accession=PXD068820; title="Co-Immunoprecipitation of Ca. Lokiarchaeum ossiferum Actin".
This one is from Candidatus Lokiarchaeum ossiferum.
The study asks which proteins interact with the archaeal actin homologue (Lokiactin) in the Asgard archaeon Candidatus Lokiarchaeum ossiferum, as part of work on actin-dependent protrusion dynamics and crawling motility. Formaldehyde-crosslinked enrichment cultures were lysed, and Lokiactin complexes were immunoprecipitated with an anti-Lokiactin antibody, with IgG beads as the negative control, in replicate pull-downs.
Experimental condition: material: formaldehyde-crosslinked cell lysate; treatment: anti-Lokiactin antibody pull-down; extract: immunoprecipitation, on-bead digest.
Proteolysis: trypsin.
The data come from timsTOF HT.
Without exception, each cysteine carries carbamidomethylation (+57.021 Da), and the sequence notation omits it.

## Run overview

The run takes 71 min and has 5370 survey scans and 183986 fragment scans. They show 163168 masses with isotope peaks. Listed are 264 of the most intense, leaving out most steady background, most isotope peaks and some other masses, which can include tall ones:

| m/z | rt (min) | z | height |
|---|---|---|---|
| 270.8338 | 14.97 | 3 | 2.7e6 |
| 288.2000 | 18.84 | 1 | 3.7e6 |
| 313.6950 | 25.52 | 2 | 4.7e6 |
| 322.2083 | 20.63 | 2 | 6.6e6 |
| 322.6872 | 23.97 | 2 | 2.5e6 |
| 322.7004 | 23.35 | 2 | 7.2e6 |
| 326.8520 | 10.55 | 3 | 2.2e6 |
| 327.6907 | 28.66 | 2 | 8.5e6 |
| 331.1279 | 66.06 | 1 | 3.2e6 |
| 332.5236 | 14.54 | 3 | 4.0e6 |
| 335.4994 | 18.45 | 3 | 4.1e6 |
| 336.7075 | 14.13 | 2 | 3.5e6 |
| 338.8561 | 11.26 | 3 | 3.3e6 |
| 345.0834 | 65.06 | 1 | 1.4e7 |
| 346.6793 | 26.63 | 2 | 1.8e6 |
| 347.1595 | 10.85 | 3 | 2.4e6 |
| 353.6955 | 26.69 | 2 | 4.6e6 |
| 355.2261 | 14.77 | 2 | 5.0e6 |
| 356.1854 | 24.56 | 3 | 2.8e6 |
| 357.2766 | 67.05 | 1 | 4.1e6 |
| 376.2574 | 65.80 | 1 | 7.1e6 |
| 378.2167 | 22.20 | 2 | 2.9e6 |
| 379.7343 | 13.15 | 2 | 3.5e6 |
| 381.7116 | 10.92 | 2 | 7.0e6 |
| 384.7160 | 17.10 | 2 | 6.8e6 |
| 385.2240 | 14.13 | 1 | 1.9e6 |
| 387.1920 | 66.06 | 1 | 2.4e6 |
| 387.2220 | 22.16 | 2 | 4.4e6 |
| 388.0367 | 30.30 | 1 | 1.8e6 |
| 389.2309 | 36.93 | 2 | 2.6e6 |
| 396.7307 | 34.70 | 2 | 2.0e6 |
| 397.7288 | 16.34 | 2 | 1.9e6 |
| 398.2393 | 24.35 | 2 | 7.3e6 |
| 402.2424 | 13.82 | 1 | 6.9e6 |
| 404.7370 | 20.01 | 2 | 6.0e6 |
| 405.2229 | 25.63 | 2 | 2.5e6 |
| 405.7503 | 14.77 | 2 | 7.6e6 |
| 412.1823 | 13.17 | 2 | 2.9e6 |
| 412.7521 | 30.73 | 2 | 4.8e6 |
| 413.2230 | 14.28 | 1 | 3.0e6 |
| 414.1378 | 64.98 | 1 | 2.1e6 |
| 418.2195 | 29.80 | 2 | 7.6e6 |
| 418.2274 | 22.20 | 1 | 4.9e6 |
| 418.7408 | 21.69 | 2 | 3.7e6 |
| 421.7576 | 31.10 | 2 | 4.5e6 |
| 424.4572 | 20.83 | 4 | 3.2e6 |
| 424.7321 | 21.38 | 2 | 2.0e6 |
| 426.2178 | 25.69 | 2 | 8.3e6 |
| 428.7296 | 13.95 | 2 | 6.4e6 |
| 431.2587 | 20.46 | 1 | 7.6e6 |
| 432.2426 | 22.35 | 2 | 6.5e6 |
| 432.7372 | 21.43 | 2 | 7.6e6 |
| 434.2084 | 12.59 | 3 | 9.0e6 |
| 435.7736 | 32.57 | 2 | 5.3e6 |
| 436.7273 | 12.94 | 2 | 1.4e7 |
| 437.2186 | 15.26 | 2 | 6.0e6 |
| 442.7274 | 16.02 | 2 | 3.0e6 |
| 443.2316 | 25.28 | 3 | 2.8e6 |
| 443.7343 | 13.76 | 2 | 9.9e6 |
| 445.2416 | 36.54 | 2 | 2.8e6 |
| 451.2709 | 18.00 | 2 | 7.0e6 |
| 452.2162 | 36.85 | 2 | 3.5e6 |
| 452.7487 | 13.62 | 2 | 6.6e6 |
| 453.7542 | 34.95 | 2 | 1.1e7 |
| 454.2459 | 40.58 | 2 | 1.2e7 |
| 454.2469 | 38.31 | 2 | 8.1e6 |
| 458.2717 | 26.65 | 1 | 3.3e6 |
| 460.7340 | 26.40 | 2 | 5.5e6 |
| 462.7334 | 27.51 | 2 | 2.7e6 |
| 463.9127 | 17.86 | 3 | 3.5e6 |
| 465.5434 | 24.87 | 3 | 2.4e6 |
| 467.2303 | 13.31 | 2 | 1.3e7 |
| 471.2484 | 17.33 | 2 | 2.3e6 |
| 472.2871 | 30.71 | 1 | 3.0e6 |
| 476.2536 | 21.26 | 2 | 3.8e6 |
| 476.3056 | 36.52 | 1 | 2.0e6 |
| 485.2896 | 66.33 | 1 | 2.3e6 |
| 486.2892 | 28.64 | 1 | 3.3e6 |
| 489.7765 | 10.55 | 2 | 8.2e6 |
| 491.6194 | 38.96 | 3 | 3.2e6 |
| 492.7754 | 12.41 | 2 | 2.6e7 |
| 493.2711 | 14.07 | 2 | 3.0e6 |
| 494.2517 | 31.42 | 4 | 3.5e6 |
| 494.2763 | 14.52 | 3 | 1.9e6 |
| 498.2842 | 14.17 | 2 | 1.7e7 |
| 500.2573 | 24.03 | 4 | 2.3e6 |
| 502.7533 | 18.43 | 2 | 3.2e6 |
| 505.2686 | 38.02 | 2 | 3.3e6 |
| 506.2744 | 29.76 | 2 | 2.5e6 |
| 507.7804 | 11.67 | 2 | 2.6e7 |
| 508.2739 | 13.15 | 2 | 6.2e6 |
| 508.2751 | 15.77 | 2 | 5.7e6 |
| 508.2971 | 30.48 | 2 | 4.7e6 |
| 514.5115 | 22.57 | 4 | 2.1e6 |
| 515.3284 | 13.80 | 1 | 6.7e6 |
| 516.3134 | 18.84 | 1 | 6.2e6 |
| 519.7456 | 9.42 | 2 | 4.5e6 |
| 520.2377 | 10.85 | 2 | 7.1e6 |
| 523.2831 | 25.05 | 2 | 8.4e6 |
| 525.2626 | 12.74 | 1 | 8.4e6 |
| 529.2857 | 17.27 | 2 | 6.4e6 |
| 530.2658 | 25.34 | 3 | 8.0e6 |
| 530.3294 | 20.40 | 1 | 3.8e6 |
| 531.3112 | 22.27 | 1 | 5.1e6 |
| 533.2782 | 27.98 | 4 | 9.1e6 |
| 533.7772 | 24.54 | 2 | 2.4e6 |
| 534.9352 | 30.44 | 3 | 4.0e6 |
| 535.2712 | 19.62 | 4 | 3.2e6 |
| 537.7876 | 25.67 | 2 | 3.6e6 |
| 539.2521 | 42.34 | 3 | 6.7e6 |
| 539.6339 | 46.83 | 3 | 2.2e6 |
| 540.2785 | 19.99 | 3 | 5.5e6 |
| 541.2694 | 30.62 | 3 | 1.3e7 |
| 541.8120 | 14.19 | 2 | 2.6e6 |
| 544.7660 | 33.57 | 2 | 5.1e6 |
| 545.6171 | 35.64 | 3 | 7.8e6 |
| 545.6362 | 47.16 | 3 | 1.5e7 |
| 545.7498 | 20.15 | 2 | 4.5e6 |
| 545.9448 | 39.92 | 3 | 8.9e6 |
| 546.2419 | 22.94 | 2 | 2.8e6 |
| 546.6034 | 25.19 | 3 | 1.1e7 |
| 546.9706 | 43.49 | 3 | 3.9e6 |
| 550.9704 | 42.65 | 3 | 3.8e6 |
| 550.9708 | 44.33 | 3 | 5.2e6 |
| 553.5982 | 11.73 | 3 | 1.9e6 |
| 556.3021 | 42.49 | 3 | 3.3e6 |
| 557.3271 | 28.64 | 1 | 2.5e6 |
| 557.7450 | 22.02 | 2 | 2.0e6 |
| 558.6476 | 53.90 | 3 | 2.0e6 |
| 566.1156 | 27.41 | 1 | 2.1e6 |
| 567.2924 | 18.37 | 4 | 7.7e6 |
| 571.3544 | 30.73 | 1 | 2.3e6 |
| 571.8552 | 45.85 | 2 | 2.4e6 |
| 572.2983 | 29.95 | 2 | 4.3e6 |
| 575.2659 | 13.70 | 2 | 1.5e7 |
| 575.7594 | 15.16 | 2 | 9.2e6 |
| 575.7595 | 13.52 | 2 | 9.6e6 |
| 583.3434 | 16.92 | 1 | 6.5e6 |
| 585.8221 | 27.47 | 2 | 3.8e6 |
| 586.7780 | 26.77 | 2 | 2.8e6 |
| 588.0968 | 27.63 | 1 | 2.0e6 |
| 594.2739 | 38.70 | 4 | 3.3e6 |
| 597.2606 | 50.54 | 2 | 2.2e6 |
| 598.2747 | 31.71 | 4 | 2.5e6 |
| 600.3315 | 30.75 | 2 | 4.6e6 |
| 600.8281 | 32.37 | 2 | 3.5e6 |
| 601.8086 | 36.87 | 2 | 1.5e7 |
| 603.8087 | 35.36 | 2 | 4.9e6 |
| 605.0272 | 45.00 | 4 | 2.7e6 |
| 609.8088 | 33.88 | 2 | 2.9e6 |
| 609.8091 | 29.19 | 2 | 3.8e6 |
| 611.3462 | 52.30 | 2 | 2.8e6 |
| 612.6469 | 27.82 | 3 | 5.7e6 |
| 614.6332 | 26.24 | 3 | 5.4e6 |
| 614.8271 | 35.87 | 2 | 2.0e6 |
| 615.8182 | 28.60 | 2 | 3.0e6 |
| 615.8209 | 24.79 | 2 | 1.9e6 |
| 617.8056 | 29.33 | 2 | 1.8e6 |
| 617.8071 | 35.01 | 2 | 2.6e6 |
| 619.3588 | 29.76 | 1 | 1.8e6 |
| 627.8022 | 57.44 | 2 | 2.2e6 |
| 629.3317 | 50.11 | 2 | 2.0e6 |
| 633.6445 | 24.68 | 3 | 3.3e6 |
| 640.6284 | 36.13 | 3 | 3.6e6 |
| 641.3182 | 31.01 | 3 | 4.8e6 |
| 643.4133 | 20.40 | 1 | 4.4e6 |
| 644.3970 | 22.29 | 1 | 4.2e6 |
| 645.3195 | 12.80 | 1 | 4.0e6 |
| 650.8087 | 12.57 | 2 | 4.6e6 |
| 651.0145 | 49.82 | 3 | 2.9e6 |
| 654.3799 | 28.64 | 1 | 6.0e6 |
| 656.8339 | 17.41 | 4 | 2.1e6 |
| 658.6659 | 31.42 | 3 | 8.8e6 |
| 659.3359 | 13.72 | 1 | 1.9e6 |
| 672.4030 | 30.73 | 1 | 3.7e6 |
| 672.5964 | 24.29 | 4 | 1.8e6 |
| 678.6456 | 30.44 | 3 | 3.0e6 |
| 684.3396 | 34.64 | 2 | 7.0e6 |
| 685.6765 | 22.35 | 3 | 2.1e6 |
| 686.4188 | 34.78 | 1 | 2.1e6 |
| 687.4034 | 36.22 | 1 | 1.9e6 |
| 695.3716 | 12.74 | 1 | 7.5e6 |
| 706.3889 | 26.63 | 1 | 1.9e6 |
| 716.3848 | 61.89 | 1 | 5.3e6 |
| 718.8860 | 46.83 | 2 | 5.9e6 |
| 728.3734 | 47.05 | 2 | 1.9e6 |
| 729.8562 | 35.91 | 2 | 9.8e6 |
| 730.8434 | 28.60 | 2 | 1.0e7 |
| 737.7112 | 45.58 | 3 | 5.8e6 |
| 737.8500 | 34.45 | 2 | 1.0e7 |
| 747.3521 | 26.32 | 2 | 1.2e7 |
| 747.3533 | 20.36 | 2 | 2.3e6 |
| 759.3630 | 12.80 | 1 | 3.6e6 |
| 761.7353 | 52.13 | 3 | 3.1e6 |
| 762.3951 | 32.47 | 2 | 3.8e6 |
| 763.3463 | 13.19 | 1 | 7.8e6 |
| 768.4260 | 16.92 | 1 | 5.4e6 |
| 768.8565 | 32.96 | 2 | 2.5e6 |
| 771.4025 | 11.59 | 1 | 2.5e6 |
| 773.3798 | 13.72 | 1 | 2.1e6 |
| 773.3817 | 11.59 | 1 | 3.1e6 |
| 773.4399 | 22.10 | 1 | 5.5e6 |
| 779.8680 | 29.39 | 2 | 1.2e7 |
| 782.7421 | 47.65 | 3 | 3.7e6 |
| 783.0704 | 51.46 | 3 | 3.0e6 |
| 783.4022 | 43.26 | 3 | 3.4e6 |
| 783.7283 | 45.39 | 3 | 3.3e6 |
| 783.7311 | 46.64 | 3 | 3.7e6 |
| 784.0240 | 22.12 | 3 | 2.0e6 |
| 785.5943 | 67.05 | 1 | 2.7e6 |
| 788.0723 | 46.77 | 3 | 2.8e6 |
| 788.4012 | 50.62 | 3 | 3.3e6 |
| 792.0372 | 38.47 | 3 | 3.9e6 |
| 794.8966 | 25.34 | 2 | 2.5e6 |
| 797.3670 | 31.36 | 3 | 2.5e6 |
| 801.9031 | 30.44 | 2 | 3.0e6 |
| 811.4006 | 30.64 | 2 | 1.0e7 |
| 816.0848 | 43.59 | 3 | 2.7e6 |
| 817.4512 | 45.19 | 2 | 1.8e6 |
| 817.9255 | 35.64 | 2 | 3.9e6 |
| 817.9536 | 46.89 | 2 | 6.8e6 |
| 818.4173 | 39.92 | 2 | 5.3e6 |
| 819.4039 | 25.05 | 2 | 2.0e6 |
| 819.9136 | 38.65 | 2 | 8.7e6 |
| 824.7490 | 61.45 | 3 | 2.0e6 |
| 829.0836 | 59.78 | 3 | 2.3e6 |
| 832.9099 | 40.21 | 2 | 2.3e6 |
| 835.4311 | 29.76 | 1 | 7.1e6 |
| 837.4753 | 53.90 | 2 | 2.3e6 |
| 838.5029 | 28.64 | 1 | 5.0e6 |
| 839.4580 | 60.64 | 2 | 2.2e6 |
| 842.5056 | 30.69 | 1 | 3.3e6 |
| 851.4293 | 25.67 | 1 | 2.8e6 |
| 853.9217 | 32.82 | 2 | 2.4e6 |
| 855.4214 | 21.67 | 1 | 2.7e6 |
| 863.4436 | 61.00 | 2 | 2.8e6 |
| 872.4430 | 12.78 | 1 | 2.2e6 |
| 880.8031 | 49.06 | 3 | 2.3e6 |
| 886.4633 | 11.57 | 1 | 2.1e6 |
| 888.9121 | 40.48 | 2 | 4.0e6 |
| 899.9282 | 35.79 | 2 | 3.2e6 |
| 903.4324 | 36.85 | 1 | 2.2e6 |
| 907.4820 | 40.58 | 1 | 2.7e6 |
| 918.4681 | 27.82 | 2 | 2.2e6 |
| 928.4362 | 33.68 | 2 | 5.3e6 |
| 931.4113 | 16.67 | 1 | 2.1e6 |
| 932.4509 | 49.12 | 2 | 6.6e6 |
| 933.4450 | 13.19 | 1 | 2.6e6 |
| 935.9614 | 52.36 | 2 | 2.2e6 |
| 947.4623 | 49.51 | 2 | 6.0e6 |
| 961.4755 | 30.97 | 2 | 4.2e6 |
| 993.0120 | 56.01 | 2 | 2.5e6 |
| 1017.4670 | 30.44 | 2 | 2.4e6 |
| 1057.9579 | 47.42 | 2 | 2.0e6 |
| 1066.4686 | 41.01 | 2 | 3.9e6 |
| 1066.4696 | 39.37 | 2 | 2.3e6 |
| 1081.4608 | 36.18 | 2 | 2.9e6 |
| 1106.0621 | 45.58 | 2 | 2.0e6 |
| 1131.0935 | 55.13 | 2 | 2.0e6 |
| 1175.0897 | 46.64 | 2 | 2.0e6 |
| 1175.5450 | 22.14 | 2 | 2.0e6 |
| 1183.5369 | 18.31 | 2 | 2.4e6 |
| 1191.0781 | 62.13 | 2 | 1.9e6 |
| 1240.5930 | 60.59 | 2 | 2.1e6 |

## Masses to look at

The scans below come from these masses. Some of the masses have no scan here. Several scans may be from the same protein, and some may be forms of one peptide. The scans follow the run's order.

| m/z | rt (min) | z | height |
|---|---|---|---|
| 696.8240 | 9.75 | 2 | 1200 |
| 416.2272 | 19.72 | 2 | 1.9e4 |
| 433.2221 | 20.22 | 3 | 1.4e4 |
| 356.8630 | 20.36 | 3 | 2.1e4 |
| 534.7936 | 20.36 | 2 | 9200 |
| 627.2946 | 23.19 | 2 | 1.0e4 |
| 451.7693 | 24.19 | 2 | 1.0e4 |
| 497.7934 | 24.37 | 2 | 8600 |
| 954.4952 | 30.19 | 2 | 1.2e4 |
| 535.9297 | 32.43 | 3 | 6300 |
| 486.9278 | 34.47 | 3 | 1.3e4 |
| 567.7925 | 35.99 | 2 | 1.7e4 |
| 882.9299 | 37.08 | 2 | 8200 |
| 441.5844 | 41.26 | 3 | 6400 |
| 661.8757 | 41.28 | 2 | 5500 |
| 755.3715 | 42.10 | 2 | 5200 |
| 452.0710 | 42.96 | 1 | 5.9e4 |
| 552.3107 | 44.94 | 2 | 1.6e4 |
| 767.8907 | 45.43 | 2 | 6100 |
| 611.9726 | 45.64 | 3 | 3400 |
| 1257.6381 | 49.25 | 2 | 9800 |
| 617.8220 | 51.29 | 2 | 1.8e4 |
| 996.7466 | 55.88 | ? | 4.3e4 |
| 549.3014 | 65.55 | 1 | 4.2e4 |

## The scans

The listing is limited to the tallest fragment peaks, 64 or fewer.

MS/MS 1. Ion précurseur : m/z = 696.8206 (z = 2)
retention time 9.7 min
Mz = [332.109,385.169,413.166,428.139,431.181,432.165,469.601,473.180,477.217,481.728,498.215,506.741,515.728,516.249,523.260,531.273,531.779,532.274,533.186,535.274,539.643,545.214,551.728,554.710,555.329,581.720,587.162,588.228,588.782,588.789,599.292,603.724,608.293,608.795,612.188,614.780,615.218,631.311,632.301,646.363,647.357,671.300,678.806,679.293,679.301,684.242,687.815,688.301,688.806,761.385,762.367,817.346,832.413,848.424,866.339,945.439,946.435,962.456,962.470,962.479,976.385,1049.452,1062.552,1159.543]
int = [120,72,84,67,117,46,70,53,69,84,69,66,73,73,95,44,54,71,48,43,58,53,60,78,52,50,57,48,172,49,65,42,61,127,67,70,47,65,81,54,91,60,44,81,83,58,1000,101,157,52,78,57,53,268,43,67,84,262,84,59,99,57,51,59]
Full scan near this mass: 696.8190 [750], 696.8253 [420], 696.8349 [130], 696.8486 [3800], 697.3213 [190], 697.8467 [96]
Assignments:
mz,ion
646.36,y_5
761.39,y_6 +D
848.42,y_7 +S
962.47,y_8 +N
481.73,y_8 2+
531.27,y_9 2+ +V
588.78,y_10 2+ +D
632.30,y_11 2+ +S
332.11,b_3 +ESD
431.18,b_4 +V
545.21,b_5 +N
976.39,b_9
945.44,y_8-NH3
1159.54,y_10-NH3
413.17,b_4-H2O
615.22,b_6-NH3
687.82,parent-H2O 2+
688.30,parent-NH3 2+
531.78,y_9 2+ M+1
688.81,parent-NH3 2+ M+1
Sequences that fit:
1) ESDVNSDTQNRK - 99%
From: HTH-type transcriptional regulator SgrR (NEF87_003045, A0ABY6HTK7)

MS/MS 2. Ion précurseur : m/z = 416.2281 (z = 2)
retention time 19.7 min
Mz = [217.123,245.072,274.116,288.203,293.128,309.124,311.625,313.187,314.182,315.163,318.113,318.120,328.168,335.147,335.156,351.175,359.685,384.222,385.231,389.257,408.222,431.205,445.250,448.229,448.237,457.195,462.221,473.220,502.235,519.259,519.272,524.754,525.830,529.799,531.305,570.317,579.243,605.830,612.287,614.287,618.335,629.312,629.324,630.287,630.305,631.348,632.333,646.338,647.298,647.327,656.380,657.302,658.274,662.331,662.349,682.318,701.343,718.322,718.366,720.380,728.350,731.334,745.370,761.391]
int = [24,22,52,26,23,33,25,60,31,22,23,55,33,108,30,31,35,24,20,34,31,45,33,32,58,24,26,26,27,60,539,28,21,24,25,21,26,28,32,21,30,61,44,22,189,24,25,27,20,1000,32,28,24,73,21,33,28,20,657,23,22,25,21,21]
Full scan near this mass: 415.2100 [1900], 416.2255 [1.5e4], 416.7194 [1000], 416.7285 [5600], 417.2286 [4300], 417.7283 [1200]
Assignments:
mz,ion
335.15,y_2 +CR
448.24,y_3 +I
519.27,y_4 +A
647.33,y_5 +Q
718.37,y_6 +A
359.69,y_6 2+
313.19,b_3 +LAQ
384.22,b_4 +A
318.12,y_2-NH3
431.21,y_3-NH3
502.24,y_4-NH3
630.31,y_5-NH3
701.34,y_6-NH3
351.18,y_6-NH3 2+
473.22,QAIC internal
Sequences that fit:
1) LAQAICR - 99%
From: Small ribosomal subunit protein uS13 (rps13, A0ABY6I0N7)

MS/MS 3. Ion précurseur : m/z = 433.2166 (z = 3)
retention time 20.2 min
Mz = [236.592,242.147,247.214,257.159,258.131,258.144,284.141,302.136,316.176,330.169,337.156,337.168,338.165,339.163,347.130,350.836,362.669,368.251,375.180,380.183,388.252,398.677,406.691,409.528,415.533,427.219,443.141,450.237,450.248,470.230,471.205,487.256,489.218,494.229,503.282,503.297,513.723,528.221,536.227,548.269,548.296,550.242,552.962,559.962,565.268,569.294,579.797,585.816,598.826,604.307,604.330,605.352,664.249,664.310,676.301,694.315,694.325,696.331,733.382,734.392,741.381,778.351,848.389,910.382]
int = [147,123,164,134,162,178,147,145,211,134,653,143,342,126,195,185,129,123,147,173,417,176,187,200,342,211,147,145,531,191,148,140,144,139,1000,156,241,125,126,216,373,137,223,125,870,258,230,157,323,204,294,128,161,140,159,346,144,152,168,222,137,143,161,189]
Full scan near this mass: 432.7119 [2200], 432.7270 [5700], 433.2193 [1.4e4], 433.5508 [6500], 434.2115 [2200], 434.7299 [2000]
Assignments:
mz,ion
388.25,y_3 +IQK
503.28,y_4 +D
604.33,y_5 +T
733.38,y_6 +E
848.39,y_7 +D
337.16,b_3 +AHQ
450.25,b_4 +I
565.27,b_5 +D
694.32,b_6 +E
910.38,b_8 +TD
257.16,y_2-H2O
258.14,y_2-NH3
676.30,b_6-H2O
778.35,b_7-NH3
427.22,parent-H2O 3+
Sequences that fit:
1) AHQIDETDIQK - 99%
From: Uncharacterized protein (NEF87_002893, A0ABY6HTD0)

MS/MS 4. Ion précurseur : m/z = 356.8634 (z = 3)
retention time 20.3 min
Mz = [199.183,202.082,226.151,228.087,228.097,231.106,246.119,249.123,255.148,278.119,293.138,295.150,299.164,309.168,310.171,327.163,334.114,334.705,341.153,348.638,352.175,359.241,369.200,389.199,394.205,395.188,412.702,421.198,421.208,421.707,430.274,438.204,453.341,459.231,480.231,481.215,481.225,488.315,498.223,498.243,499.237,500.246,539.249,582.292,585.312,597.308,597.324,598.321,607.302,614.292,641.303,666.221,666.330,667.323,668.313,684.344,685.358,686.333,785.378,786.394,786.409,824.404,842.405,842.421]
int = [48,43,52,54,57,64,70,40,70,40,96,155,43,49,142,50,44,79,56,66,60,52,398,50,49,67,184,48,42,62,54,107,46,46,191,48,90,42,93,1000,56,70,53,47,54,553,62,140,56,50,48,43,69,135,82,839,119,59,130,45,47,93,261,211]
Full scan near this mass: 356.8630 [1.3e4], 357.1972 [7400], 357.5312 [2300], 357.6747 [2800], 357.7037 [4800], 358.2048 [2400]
Assignments:
mz,ion
369.20,y_3 +GHR
498.24,y_4 +E
597.31,y_5 +V
299.16,y_5 2+
684.34,y_6 +S
785.38,y_7 +T
842.41,y_8 +G
421.71,y_8 2+
295.15,y_2-NH3
352.18,y_3-NH3
480.23,y_4-H2O
481.22,y_4-NH3
666.33,y_6-H2O
667.32,y_6-NH3
824.40,y_8-H2O
412.70,y_8-H2O 2+
199.18,a_2
Sequences that fit:
1) IIGTSVEGHR - 99%
From: Small ribosomal subunit protein uS13 (rps13, A0ABY6I0N7)

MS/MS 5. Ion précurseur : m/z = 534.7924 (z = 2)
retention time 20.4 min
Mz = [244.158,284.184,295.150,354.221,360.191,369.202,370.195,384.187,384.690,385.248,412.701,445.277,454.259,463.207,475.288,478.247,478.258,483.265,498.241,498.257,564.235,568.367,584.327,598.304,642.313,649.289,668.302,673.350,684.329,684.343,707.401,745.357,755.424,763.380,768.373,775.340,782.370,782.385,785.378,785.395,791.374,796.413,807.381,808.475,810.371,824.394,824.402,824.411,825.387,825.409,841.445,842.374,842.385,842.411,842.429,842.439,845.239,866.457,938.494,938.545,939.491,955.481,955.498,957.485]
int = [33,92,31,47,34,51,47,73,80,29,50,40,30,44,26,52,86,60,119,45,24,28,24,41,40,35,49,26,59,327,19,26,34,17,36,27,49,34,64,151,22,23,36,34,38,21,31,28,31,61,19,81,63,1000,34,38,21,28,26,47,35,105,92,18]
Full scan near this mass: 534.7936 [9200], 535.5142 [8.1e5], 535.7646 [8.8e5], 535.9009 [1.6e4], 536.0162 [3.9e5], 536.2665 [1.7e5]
Same neutral mass as scan 4, at another charge and at about the same time. Shared peaks include that scan's y_3, y_4, y_6, y_7 and y_8.
Assignments:
mz,ion
369.20,y_3 +GHR
498.24,y_4 +E
684.34,y_6 +SV
785.40,y_7 +T
842.41,y_8 +G
955.50,y_9 +I
478.25,y_9 2+
385.25,b_4
295.15,y_2-NH3
768.37,y_7-NH3
384.19,y_7-H2O 2+
384.69,y_7-NH3 2+
824.40,y_8-H2O
825.39,y_8-NH3
412.70,y_8-H2O 2+
454.26,b_5-H2O
Sequences that fit:
1) IIGTSVEGHR - 99%
From: Small ribosomal subunit protein uS13 (rps13, A0ABY6I0N7)

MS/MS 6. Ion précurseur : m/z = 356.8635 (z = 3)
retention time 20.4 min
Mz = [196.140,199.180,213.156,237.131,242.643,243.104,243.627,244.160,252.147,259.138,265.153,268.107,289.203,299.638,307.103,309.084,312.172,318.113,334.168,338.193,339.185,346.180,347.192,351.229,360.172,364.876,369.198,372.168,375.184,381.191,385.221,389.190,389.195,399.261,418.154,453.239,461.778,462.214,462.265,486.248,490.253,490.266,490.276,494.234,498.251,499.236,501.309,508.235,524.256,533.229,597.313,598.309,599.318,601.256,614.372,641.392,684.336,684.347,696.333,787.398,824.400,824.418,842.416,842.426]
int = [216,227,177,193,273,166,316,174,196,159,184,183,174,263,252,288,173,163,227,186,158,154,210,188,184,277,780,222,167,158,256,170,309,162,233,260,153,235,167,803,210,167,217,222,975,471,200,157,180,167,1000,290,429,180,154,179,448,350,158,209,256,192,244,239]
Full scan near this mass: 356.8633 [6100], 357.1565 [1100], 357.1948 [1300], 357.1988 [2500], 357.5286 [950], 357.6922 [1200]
The same precursor as scan 4 and at about the same time. Recurring here: that scan's y_3, y_4, y_5, y_6 and y_8.
Assignments:
mz,ion
312.17,y_2 +HR
369.20,y_3 +G
498.25,y_4 +E
597.31,y_5 +V
684.35,y_6 +S
842.42,y_8 +GT
334.17,y_6-NH3 2+
824.40,y_8-H2O
199.18,a_2
Sequences that fit:
1) IIGTSVEGHR - 99%
From: Small ribosomal subunit protein uS13 (rps13, A0ABY6I0N7)

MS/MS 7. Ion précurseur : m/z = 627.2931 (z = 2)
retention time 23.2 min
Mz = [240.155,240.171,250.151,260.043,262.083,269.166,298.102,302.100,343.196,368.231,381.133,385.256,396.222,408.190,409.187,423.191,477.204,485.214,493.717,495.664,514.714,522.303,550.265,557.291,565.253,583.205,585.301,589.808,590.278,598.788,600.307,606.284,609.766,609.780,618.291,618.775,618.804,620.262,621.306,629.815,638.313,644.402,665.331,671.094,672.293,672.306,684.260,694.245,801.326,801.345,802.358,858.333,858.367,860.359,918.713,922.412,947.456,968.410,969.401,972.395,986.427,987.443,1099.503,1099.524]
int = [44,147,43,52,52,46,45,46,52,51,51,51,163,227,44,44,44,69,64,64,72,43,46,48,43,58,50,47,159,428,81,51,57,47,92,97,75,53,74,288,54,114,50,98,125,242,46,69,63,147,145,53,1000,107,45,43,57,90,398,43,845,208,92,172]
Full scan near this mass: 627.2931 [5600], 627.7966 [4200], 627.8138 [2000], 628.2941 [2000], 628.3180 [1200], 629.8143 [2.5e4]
Assignments:
mz,ion
408.19,y_3 +TCK
672.31,y_5 +TY
801.35,y_6 +E
858.37,y_7 +G
986.43,y_8 +Q
493.72,y_8 2+
1099.50,y_9 +I
550.27,y_9 2+
598.79,y_10 2+ +P
396.22,b_4
947.46,b_9
968.41,y_8-H2O
969.40,y_8-NH3
590.28,y_10-NH3 2+
250.15,b_3-H2O
565.25,b_6-NH3
665.33,b_7-H2O
240.17,a_3
368.23,a_4
618.29,parent-H2O 2+
618.78,parent-NH3 2+
Sequences that fit:
1) GPIQGETYTCK - 99%
From: RING-type domain-containing protein (NEF87_001898, A0ABY6HQ19)

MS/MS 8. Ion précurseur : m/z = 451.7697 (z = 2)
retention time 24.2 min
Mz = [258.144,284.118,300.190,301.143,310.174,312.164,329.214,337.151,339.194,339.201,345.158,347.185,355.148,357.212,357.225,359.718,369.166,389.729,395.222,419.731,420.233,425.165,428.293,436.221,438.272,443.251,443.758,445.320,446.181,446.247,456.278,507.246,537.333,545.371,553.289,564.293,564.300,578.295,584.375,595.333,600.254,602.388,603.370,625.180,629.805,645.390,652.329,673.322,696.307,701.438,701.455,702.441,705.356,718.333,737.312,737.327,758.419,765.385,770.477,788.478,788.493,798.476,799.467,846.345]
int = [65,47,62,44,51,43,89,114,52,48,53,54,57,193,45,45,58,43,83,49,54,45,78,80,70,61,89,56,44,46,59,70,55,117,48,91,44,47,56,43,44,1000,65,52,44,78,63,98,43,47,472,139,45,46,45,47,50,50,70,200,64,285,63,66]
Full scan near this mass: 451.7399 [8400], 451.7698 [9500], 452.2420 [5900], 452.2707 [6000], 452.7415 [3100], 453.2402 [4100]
Assignments:
mz,ion
545.37,y_5
602.39,y_6 +G
701.46,y_7 +V
788.49,y_8 +S
584.38,y_6-H2O
770.48,y_8-H2O
443.25,parent-NH3 2+
258.14,VGT internal
300.19,TVV internal
357.21,VGTV internal
Sequences that fit:
1) NSVGTVVVK - 95%
From: Uncharacterized protein (NEF87_002893, A0ABY6HTD0)

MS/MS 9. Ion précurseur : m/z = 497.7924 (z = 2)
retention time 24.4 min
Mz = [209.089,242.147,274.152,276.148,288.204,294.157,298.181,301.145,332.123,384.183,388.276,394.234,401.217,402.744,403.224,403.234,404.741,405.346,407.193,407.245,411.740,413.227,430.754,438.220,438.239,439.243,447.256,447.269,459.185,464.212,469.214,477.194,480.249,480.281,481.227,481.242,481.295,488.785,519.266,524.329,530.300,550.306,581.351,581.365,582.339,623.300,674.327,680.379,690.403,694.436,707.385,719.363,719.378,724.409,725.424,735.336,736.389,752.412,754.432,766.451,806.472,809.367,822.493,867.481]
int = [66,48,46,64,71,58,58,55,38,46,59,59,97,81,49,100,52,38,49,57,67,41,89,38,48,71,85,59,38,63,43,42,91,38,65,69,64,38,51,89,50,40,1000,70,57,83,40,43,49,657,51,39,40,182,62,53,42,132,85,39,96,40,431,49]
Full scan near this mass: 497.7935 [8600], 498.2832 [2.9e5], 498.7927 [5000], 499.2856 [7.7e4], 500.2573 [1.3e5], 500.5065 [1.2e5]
Assignments:
mz,ion
288.20,y_2 +LR
524.33,y_4 +HV
581.35,y_5 +G
694.44,y_6 +I
822.49,y_7 +Q
447.27,y_8 2+ +A
707.39,b_7
403.23,y_7-NH3 2+
488.79,parent-H2O 2+
242.15,QI internal
294.16,GHV internal
Sequences that fit:
1) TAQIGHVLR - 99%
From: Uncharacterized protein (NEF87_002893, A0ABY6HTD0)

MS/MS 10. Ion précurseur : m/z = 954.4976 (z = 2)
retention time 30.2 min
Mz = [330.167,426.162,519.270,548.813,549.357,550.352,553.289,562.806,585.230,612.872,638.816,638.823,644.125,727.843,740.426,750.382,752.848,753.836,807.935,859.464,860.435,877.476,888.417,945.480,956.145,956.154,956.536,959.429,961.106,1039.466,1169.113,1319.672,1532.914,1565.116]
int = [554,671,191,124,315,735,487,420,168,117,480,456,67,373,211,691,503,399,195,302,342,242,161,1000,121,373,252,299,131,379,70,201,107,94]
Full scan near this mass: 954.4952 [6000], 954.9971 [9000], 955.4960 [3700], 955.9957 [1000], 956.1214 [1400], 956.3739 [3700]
Assignments: none
Sequences that fit: no peptide assigned

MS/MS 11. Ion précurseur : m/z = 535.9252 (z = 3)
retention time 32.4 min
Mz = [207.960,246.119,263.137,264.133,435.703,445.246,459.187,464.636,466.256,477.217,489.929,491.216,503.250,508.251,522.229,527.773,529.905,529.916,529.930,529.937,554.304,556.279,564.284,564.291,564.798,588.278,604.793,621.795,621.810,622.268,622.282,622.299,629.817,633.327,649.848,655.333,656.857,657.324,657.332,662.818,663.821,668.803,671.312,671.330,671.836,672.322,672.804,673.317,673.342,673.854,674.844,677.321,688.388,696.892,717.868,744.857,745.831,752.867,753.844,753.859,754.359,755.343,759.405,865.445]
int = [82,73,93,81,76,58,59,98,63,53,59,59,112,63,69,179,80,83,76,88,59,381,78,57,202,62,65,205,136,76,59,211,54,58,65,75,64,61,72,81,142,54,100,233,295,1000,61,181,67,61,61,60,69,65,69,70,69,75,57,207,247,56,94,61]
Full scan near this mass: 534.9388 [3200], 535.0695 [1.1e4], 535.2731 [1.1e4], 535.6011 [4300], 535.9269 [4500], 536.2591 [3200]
Assignments: none
Sequences that fit: none found

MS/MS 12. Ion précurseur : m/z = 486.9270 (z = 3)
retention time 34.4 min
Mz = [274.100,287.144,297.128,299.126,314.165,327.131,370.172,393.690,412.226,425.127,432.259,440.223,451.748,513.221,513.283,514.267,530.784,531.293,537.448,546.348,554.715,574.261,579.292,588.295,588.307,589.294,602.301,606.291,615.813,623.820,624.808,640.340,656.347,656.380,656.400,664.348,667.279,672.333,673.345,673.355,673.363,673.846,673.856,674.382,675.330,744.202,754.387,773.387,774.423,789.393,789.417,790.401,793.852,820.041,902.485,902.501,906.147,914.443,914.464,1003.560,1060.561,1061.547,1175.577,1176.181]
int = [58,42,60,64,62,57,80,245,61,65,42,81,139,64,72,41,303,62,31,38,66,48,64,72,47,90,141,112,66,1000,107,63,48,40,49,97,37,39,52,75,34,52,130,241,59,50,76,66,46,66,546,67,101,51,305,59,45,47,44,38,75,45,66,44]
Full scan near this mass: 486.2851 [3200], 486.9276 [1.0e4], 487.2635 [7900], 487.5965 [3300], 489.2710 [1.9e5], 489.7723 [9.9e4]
Assignments:
mz,ion
432.26,y_3 +REK
674.38,y_5 +EL
789.42,y_6 +D
902.50,y_7 +I
451.75,y_7 2+
1003.56,y_8 +T
1060.56,y_9 +G
530.78,y_9 2+
1175.58,y_10 +D
588.30,y_10 2+
623.82,y_11 2+ +A
673.36,y_12 2+ +V
914.44,b_9
656.38,y_5-H2O
579.29,y_10-H2O 2+
664.35,y_12-H2O 2+
Sequences that fit:
1) LVADGTIDELREK - 99%
From: Trehalose/maltose import ATP-binding protein MalK (NEF87_000752, A0ABY6HQ13)

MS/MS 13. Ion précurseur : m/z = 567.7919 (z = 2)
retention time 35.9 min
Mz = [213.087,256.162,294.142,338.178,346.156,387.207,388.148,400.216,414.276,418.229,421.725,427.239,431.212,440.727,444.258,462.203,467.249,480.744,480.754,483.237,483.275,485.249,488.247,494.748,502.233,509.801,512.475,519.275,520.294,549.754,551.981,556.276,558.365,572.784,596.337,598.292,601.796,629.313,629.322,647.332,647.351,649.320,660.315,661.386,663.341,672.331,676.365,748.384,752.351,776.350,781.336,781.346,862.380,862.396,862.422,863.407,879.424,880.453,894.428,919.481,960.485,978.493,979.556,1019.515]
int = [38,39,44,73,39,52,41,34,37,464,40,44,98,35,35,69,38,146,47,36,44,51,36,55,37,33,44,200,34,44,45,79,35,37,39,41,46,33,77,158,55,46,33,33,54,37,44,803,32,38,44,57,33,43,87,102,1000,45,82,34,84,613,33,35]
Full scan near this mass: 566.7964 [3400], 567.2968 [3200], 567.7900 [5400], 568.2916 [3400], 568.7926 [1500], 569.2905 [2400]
Assignments:
mz,ion
418.23,y_4
519.28,y_5 +T
647.33,y_6 +Q
748.38,y_7 +T
879.42,y_8 +M
978.49,y_9 +V
256.16,b_2 +[Carbamyl]-IV
387.21,b_3 +M
488.25,b_4 +T
400.22,y_4-H2O
629.32,y_6-H2O
862.40,y_8-NH3
431.21,y_8-H2O 2+
960.49,y_9-H2O
480.74,y_9-H2O 2+
598.29,b_5-H2O
462.20,MTQT internal
Sequences that fit:
1) [Carbamyl]-IVMTQTPSSK - 90%

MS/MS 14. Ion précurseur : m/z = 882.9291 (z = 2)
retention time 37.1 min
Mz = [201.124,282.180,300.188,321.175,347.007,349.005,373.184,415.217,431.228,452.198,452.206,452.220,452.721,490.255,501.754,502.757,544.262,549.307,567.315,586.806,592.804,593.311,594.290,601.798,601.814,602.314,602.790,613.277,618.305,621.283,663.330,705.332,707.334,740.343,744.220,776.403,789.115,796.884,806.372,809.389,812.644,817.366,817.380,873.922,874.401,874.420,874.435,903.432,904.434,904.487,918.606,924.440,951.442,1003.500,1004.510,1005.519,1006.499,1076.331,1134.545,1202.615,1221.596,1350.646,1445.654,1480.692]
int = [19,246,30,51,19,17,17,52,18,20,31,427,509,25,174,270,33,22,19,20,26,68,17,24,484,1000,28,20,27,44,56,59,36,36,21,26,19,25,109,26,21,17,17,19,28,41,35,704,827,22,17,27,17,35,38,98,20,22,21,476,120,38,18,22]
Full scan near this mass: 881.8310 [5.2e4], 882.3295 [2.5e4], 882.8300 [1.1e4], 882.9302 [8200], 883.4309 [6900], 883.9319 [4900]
Assignments:
mz,ion
321.18,y_3 +SSK
663.33,y_6 +DNI
776.40,y_7 +L
904.49,y_8 +Q
1005.52,y_9 +T
1134.55,y_10 +E
1221.60,y_11 +S
1350.65,y_12 +E
740.34,y_13 2+ +E
796.88,y_14 2+ +L
415.22,b_4
544.26,b_5 +E
602.79,y_11-NH3 2+
613.28,b_6-H2O
873.92,parent-H2O 2+
874.42,parent-NH3 2+
Sequences that fit:
1) TALEESETQLDNISSK - 90%
From: Uncharacterized protein (NEF87_002893, A0ABY6HTD0)

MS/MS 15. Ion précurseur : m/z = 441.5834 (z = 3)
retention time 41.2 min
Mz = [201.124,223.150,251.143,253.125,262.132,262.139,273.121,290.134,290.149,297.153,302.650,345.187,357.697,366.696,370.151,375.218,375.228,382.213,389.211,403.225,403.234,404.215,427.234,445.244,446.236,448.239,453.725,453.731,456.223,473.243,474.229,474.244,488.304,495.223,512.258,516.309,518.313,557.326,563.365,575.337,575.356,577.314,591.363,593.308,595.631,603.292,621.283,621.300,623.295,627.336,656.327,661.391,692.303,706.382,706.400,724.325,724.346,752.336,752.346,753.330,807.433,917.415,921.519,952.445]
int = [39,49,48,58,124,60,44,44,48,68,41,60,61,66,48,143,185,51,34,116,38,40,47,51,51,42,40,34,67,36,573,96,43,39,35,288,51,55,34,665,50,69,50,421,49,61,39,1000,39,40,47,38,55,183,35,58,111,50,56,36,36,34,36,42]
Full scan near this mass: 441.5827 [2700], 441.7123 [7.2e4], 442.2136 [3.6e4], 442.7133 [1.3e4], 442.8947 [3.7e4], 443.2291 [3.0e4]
Assignments:
mz,ion
290.15,y_2 +DR
403.23,y_3 +I
516.31,y_4 +L
366.70,y_6 2+ +SE
591.36,b_5
807.43,b_7 +SE
404.22,b_7 2+
273.12,y_2-NH3
627.34,y_5-H2O
357.70,y_6-H2O 2+
563.37,a_5
Sequences that fit:
1) IHLLNSELIDR - 90%
From: Uncharacterized protein (NEF87_002893, A0ABY6HTD0)

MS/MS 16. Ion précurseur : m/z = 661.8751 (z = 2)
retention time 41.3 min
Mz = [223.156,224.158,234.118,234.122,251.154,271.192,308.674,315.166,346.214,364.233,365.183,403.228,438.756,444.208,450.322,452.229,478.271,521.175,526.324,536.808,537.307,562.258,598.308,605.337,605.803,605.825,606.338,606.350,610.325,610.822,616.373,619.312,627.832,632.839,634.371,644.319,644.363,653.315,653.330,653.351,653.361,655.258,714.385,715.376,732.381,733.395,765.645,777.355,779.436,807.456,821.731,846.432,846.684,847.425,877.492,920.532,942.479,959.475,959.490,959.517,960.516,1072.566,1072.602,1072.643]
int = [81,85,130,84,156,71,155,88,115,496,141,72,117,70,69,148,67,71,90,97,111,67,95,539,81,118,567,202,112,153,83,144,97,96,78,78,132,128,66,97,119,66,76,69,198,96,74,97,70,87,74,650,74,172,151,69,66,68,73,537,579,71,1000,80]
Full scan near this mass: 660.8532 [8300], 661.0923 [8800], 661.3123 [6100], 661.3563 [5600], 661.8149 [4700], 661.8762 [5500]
Assignments:
mz,ion
403.23,y_3 +IDR
732.38,y_6 +SEL
846.43,y_7 +N
959.52,y_8 +L
1072.60,y_9 +L
536.81,y_9 2+
605.34,y_10 2+ +H
251.15,b_2 +IH
364.23,b_3 +L
920.53,b_8
714.39,y_6-H2O
715.38,y_6-NH3
942.48,y_8-NH3
223.16,a_2
653.36,parent-NH3 2+
315.17,LNS internal
444.21,LNSE internal
537.31,y_9 2+ M+1
960.52,y_8 M+1
Sequences that fit:
1) IHLLNSELIDR - 99%
From: Uncharacterized protein (NEF87_002893, A0ABY6HTD0)

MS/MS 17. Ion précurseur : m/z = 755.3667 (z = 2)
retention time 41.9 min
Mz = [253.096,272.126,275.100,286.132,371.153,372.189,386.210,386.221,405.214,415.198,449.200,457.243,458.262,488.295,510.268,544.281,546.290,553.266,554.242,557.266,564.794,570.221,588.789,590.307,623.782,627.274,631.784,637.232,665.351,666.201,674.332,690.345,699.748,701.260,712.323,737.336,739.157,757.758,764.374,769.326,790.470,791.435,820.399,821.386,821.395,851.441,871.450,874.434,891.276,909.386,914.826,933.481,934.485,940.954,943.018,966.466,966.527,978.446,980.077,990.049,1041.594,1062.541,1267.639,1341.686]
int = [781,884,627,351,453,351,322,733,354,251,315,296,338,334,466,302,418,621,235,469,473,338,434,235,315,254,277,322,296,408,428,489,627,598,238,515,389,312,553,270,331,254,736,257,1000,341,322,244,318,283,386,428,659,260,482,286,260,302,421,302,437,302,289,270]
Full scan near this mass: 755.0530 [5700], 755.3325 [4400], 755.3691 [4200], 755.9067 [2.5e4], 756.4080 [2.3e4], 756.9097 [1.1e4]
Assignments:
mz,ion
386.21,y_3 +PNR
457.24,y_4 +A
544.28,y_5 +S
820.40,y_7 +FE
933.48,y_8 +I
449.20,b_4
690.35,b_6 +QI
966.47,b_8 +FE
Sequences that fit:
1) GVEYQIFESAPNR - 90%
From: Succinyl-diaminopimelate desuccinylase (NEF87_002559, A0ABY6HUY4)

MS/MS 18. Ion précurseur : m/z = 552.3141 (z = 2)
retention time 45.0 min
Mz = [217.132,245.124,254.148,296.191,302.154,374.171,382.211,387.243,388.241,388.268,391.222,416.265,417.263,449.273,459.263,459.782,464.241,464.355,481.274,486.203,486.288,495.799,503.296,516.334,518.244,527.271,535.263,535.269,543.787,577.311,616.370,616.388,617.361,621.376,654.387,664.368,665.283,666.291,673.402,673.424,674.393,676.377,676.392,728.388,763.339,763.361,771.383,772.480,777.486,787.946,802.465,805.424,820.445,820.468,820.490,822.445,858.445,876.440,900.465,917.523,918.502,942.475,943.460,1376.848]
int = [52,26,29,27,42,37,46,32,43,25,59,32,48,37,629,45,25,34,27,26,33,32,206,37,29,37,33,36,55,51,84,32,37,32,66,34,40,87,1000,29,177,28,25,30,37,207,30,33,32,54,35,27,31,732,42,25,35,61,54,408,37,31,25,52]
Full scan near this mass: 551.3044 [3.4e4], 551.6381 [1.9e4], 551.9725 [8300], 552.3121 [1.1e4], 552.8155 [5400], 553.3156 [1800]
Assignments:
mz,ion
416.27,y_3 +QIR
503.30,y_4 +S
616.37,y_5 +L
673.40,y_6 +G
820.47,y_7 +F
917.52,y_8 +P
459.26,y_8 2+
802.47,y_7-H2O
Sequences that fit:
1) SVPFGLSQIR - 99%
From: Small ribosomal subunit protein uS13 (rps13, A0ABY6I0N7)

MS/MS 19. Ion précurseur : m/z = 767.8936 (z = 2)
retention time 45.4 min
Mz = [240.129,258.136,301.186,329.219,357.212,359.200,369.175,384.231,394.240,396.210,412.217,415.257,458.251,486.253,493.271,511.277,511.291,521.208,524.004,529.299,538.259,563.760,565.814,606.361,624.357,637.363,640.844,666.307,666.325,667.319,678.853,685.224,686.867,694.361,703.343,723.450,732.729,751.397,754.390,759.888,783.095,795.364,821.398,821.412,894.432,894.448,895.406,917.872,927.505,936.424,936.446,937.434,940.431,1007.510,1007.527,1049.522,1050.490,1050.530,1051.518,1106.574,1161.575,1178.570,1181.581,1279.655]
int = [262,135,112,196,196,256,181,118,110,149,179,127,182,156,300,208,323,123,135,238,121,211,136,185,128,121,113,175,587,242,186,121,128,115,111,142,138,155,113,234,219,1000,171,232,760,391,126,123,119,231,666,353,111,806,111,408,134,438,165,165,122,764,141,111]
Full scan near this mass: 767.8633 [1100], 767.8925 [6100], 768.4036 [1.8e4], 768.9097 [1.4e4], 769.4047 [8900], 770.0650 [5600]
Assignments:
mz,ion
821.41,y_7
936.45,y_8 +D
1049.52,y_9 +L
1178.57,y_10 +E
357.21,b_4
486.25,b_5 +E
329.22,a_4
1050.53,y_9 M+1
Sequences that fit:
1) GTVVELDDNQFGIK - 90%
From: Uncharacterized protein (NEF87_001465, A0ABY6HNS8)
Probable second peptide in the scan: AGVTTVIVEGAEAYR [z=2] - b_6 529.30, y_4 538.26, y_7 795.36, y_8 894.43, b_10 927.51, y_9 1007.51, y_10 1106.57

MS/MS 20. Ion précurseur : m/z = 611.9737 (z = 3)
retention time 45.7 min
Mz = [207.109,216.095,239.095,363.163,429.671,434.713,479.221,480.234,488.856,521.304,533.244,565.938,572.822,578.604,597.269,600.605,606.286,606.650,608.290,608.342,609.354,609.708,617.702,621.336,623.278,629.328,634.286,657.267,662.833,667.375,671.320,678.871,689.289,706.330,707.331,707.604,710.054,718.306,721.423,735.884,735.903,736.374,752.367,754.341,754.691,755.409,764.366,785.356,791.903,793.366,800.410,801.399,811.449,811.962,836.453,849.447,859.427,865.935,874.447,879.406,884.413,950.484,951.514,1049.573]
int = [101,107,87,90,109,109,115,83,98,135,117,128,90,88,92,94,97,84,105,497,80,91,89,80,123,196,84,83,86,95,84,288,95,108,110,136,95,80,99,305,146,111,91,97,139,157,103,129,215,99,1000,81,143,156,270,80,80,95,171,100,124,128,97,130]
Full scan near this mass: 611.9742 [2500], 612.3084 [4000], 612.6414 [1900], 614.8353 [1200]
Assignments:
mz,ion
521.30,y_4
608.34,y_5 +S
721.42,y_6 +L
836.45,y_7 +D
950.48,y_8 +N
1049.57,y_9 +V
629.33,y_11 2+ +HA
678.87,y_12 2+ +V
735.88,y_13 2+ +N
800.41,y_14 2+ +E
785.36,b_7
884.41,b_8 +V
791.90,y_14-NH3 2+
207.11,a_2
Sequences that fit:
1) SFENVHAVNDLSFNIK - 99%
From: Trehalose/maltose import ATP-binding protein MalK (NEF87_000752, A0ABY6HQ13)

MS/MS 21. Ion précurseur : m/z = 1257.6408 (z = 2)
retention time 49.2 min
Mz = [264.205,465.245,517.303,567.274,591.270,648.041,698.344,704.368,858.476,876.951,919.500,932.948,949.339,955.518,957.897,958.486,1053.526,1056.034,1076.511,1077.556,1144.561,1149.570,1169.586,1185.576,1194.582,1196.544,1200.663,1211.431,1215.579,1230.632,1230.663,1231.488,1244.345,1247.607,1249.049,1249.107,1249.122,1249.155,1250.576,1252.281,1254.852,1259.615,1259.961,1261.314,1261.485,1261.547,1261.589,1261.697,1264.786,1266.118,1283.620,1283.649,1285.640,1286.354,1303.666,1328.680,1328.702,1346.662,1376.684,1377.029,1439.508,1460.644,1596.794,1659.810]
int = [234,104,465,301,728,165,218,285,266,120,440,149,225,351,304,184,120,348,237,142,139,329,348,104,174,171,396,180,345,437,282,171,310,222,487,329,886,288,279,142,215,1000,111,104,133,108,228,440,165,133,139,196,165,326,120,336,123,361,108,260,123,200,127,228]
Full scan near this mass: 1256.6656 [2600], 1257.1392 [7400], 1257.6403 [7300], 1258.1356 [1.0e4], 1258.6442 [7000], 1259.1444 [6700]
Assignments: none
Sequences that fit: no confident match

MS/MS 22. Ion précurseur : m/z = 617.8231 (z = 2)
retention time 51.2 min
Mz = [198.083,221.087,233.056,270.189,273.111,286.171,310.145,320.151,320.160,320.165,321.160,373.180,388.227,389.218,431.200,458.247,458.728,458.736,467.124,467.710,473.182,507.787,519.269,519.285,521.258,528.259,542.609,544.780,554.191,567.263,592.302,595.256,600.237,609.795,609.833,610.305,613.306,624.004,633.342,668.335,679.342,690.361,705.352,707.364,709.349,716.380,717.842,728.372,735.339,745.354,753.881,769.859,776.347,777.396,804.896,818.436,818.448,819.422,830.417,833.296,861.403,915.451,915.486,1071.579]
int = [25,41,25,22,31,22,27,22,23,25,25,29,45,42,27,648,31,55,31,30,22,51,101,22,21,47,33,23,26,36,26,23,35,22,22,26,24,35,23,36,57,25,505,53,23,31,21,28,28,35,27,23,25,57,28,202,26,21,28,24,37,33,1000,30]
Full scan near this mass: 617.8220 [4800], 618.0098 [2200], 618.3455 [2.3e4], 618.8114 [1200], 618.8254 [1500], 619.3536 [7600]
Assignments:
mz,ion
388.23,y_3 +VNR
519.27,y_4 +M
705.35,y_5 +W
818.44,y_6 +L
915.49,y_7 +P
458.25,y_7 2+
507.79,y_8 2+ +V
1071.58,y_9 +G
320.16,b_3 +YGV
716.38,b_6 +PLW
Sequences that fit:
1) YGVPLWMVNR - 99%
From: Small ribosomal subunit protein uS13 (rps13, A0ABY6I0N7)

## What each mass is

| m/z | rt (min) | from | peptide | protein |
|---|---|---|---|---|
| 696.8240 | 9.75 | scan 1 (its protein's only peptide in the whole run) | ESDVNSDTQNRK | HTH-type transcriptional regulator SgrR (A0ABY6HTK7) (rests on one peptide) |
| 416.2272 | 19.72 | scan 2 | LAQAICR | rps13 |
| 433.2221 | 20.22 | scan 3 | AHQIDETDIQK | Uncharacterized protein (A0ABY6HTD0) |
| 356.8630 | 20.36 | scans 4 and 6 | IIGTSVEGHR | rps13 |
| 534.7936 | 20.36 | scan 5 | IIGTSVEGHR | rps13 |
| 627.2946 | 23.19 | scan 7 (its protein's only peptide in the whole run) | GPIQGETYTCK | RING-type domain-containing protein (A0ABY6HQ19) (rests on one peptide) |
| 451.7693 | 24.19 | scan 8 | NSVGTVVVK | Uncharacterized protein (A0ABY6HTD0) |
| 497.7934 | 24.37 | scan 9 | TAQIGHVLR | Uncharacterized protein (A0ABY6HTD0) |
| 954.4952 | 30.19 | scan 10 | unlabelled | - |
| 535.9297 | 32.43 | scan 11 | unlabelled | - |
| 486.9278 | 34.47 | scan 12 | LVADGTIDELREK | Trehalose/maltose import ATP-binding protein MalK (A0ABY6HQ13) |
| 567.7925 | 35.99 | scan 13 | [Carbamyl]-IVMTQTPSSK | - |
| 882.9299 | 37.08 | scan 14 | TALEESETQLDNISSK | Uncharacterized protein (A0ABY6HTD0) |
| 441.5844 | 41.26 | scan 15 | IHLLNSELIDR | Uncharacterized protein (A0ABY6HTD0) |
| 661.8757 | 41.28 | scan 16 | IHLLNSELIDR | Uncharacterized protein (A0ABY6HTD0) |
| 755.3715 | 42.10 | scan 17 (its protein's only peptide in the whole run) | GVEYQIFESAPNR | Succinyl-diaminopimelate desuccinylase (A0ABY6HUY4) (rests on one peptide) |
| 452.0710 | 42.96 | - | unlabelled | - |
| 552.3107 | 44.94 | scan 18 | SVPFGLSQIR | rps13 |
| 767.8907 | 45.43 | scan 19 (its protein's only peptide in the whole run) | GTVVELDDNQFGIK | Uncharacterized protein (A0ABY6HNS8) (rests on one peptide) |
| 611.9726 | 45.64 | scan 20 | SFENVHAVNDLSFNIK | Trehalose/maltose import ATP-binding protein MalK (A0ABY6HQ13) |
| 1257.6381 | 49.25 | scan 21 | unlabelled | - |
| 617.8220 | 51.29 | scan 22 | YGVPLWMVNR | rps13 |
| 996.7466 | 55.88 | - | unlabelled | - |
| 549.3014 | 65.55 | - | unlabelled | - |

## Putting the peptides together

- Scans 2, 4, 5, 6, 18 and 22: 4 peptides of Small ribosomal subunit protein uS13 (rps13, A0ABY6I0N7). These scans cover residues 41-60, 66-72 and 108-117 of its 186 residues.
- Scans 3, 8, 9, 14, 15 and 16: 5 peptides of Uncharacterized protein (NEF87_002893, A0ABY6HTD0). These scans cover residues 81-89, 231-241, 296-304, 314-329 and 348-358 of its 535 residues.
- Scans 12 and 20: 2 peptides of Trehalose/maltose import ATP-binding protein MalK (NEF87_000752, A0ABY6HQ13). These scans cover residues 16-31 and 216-228 of its 268 residues.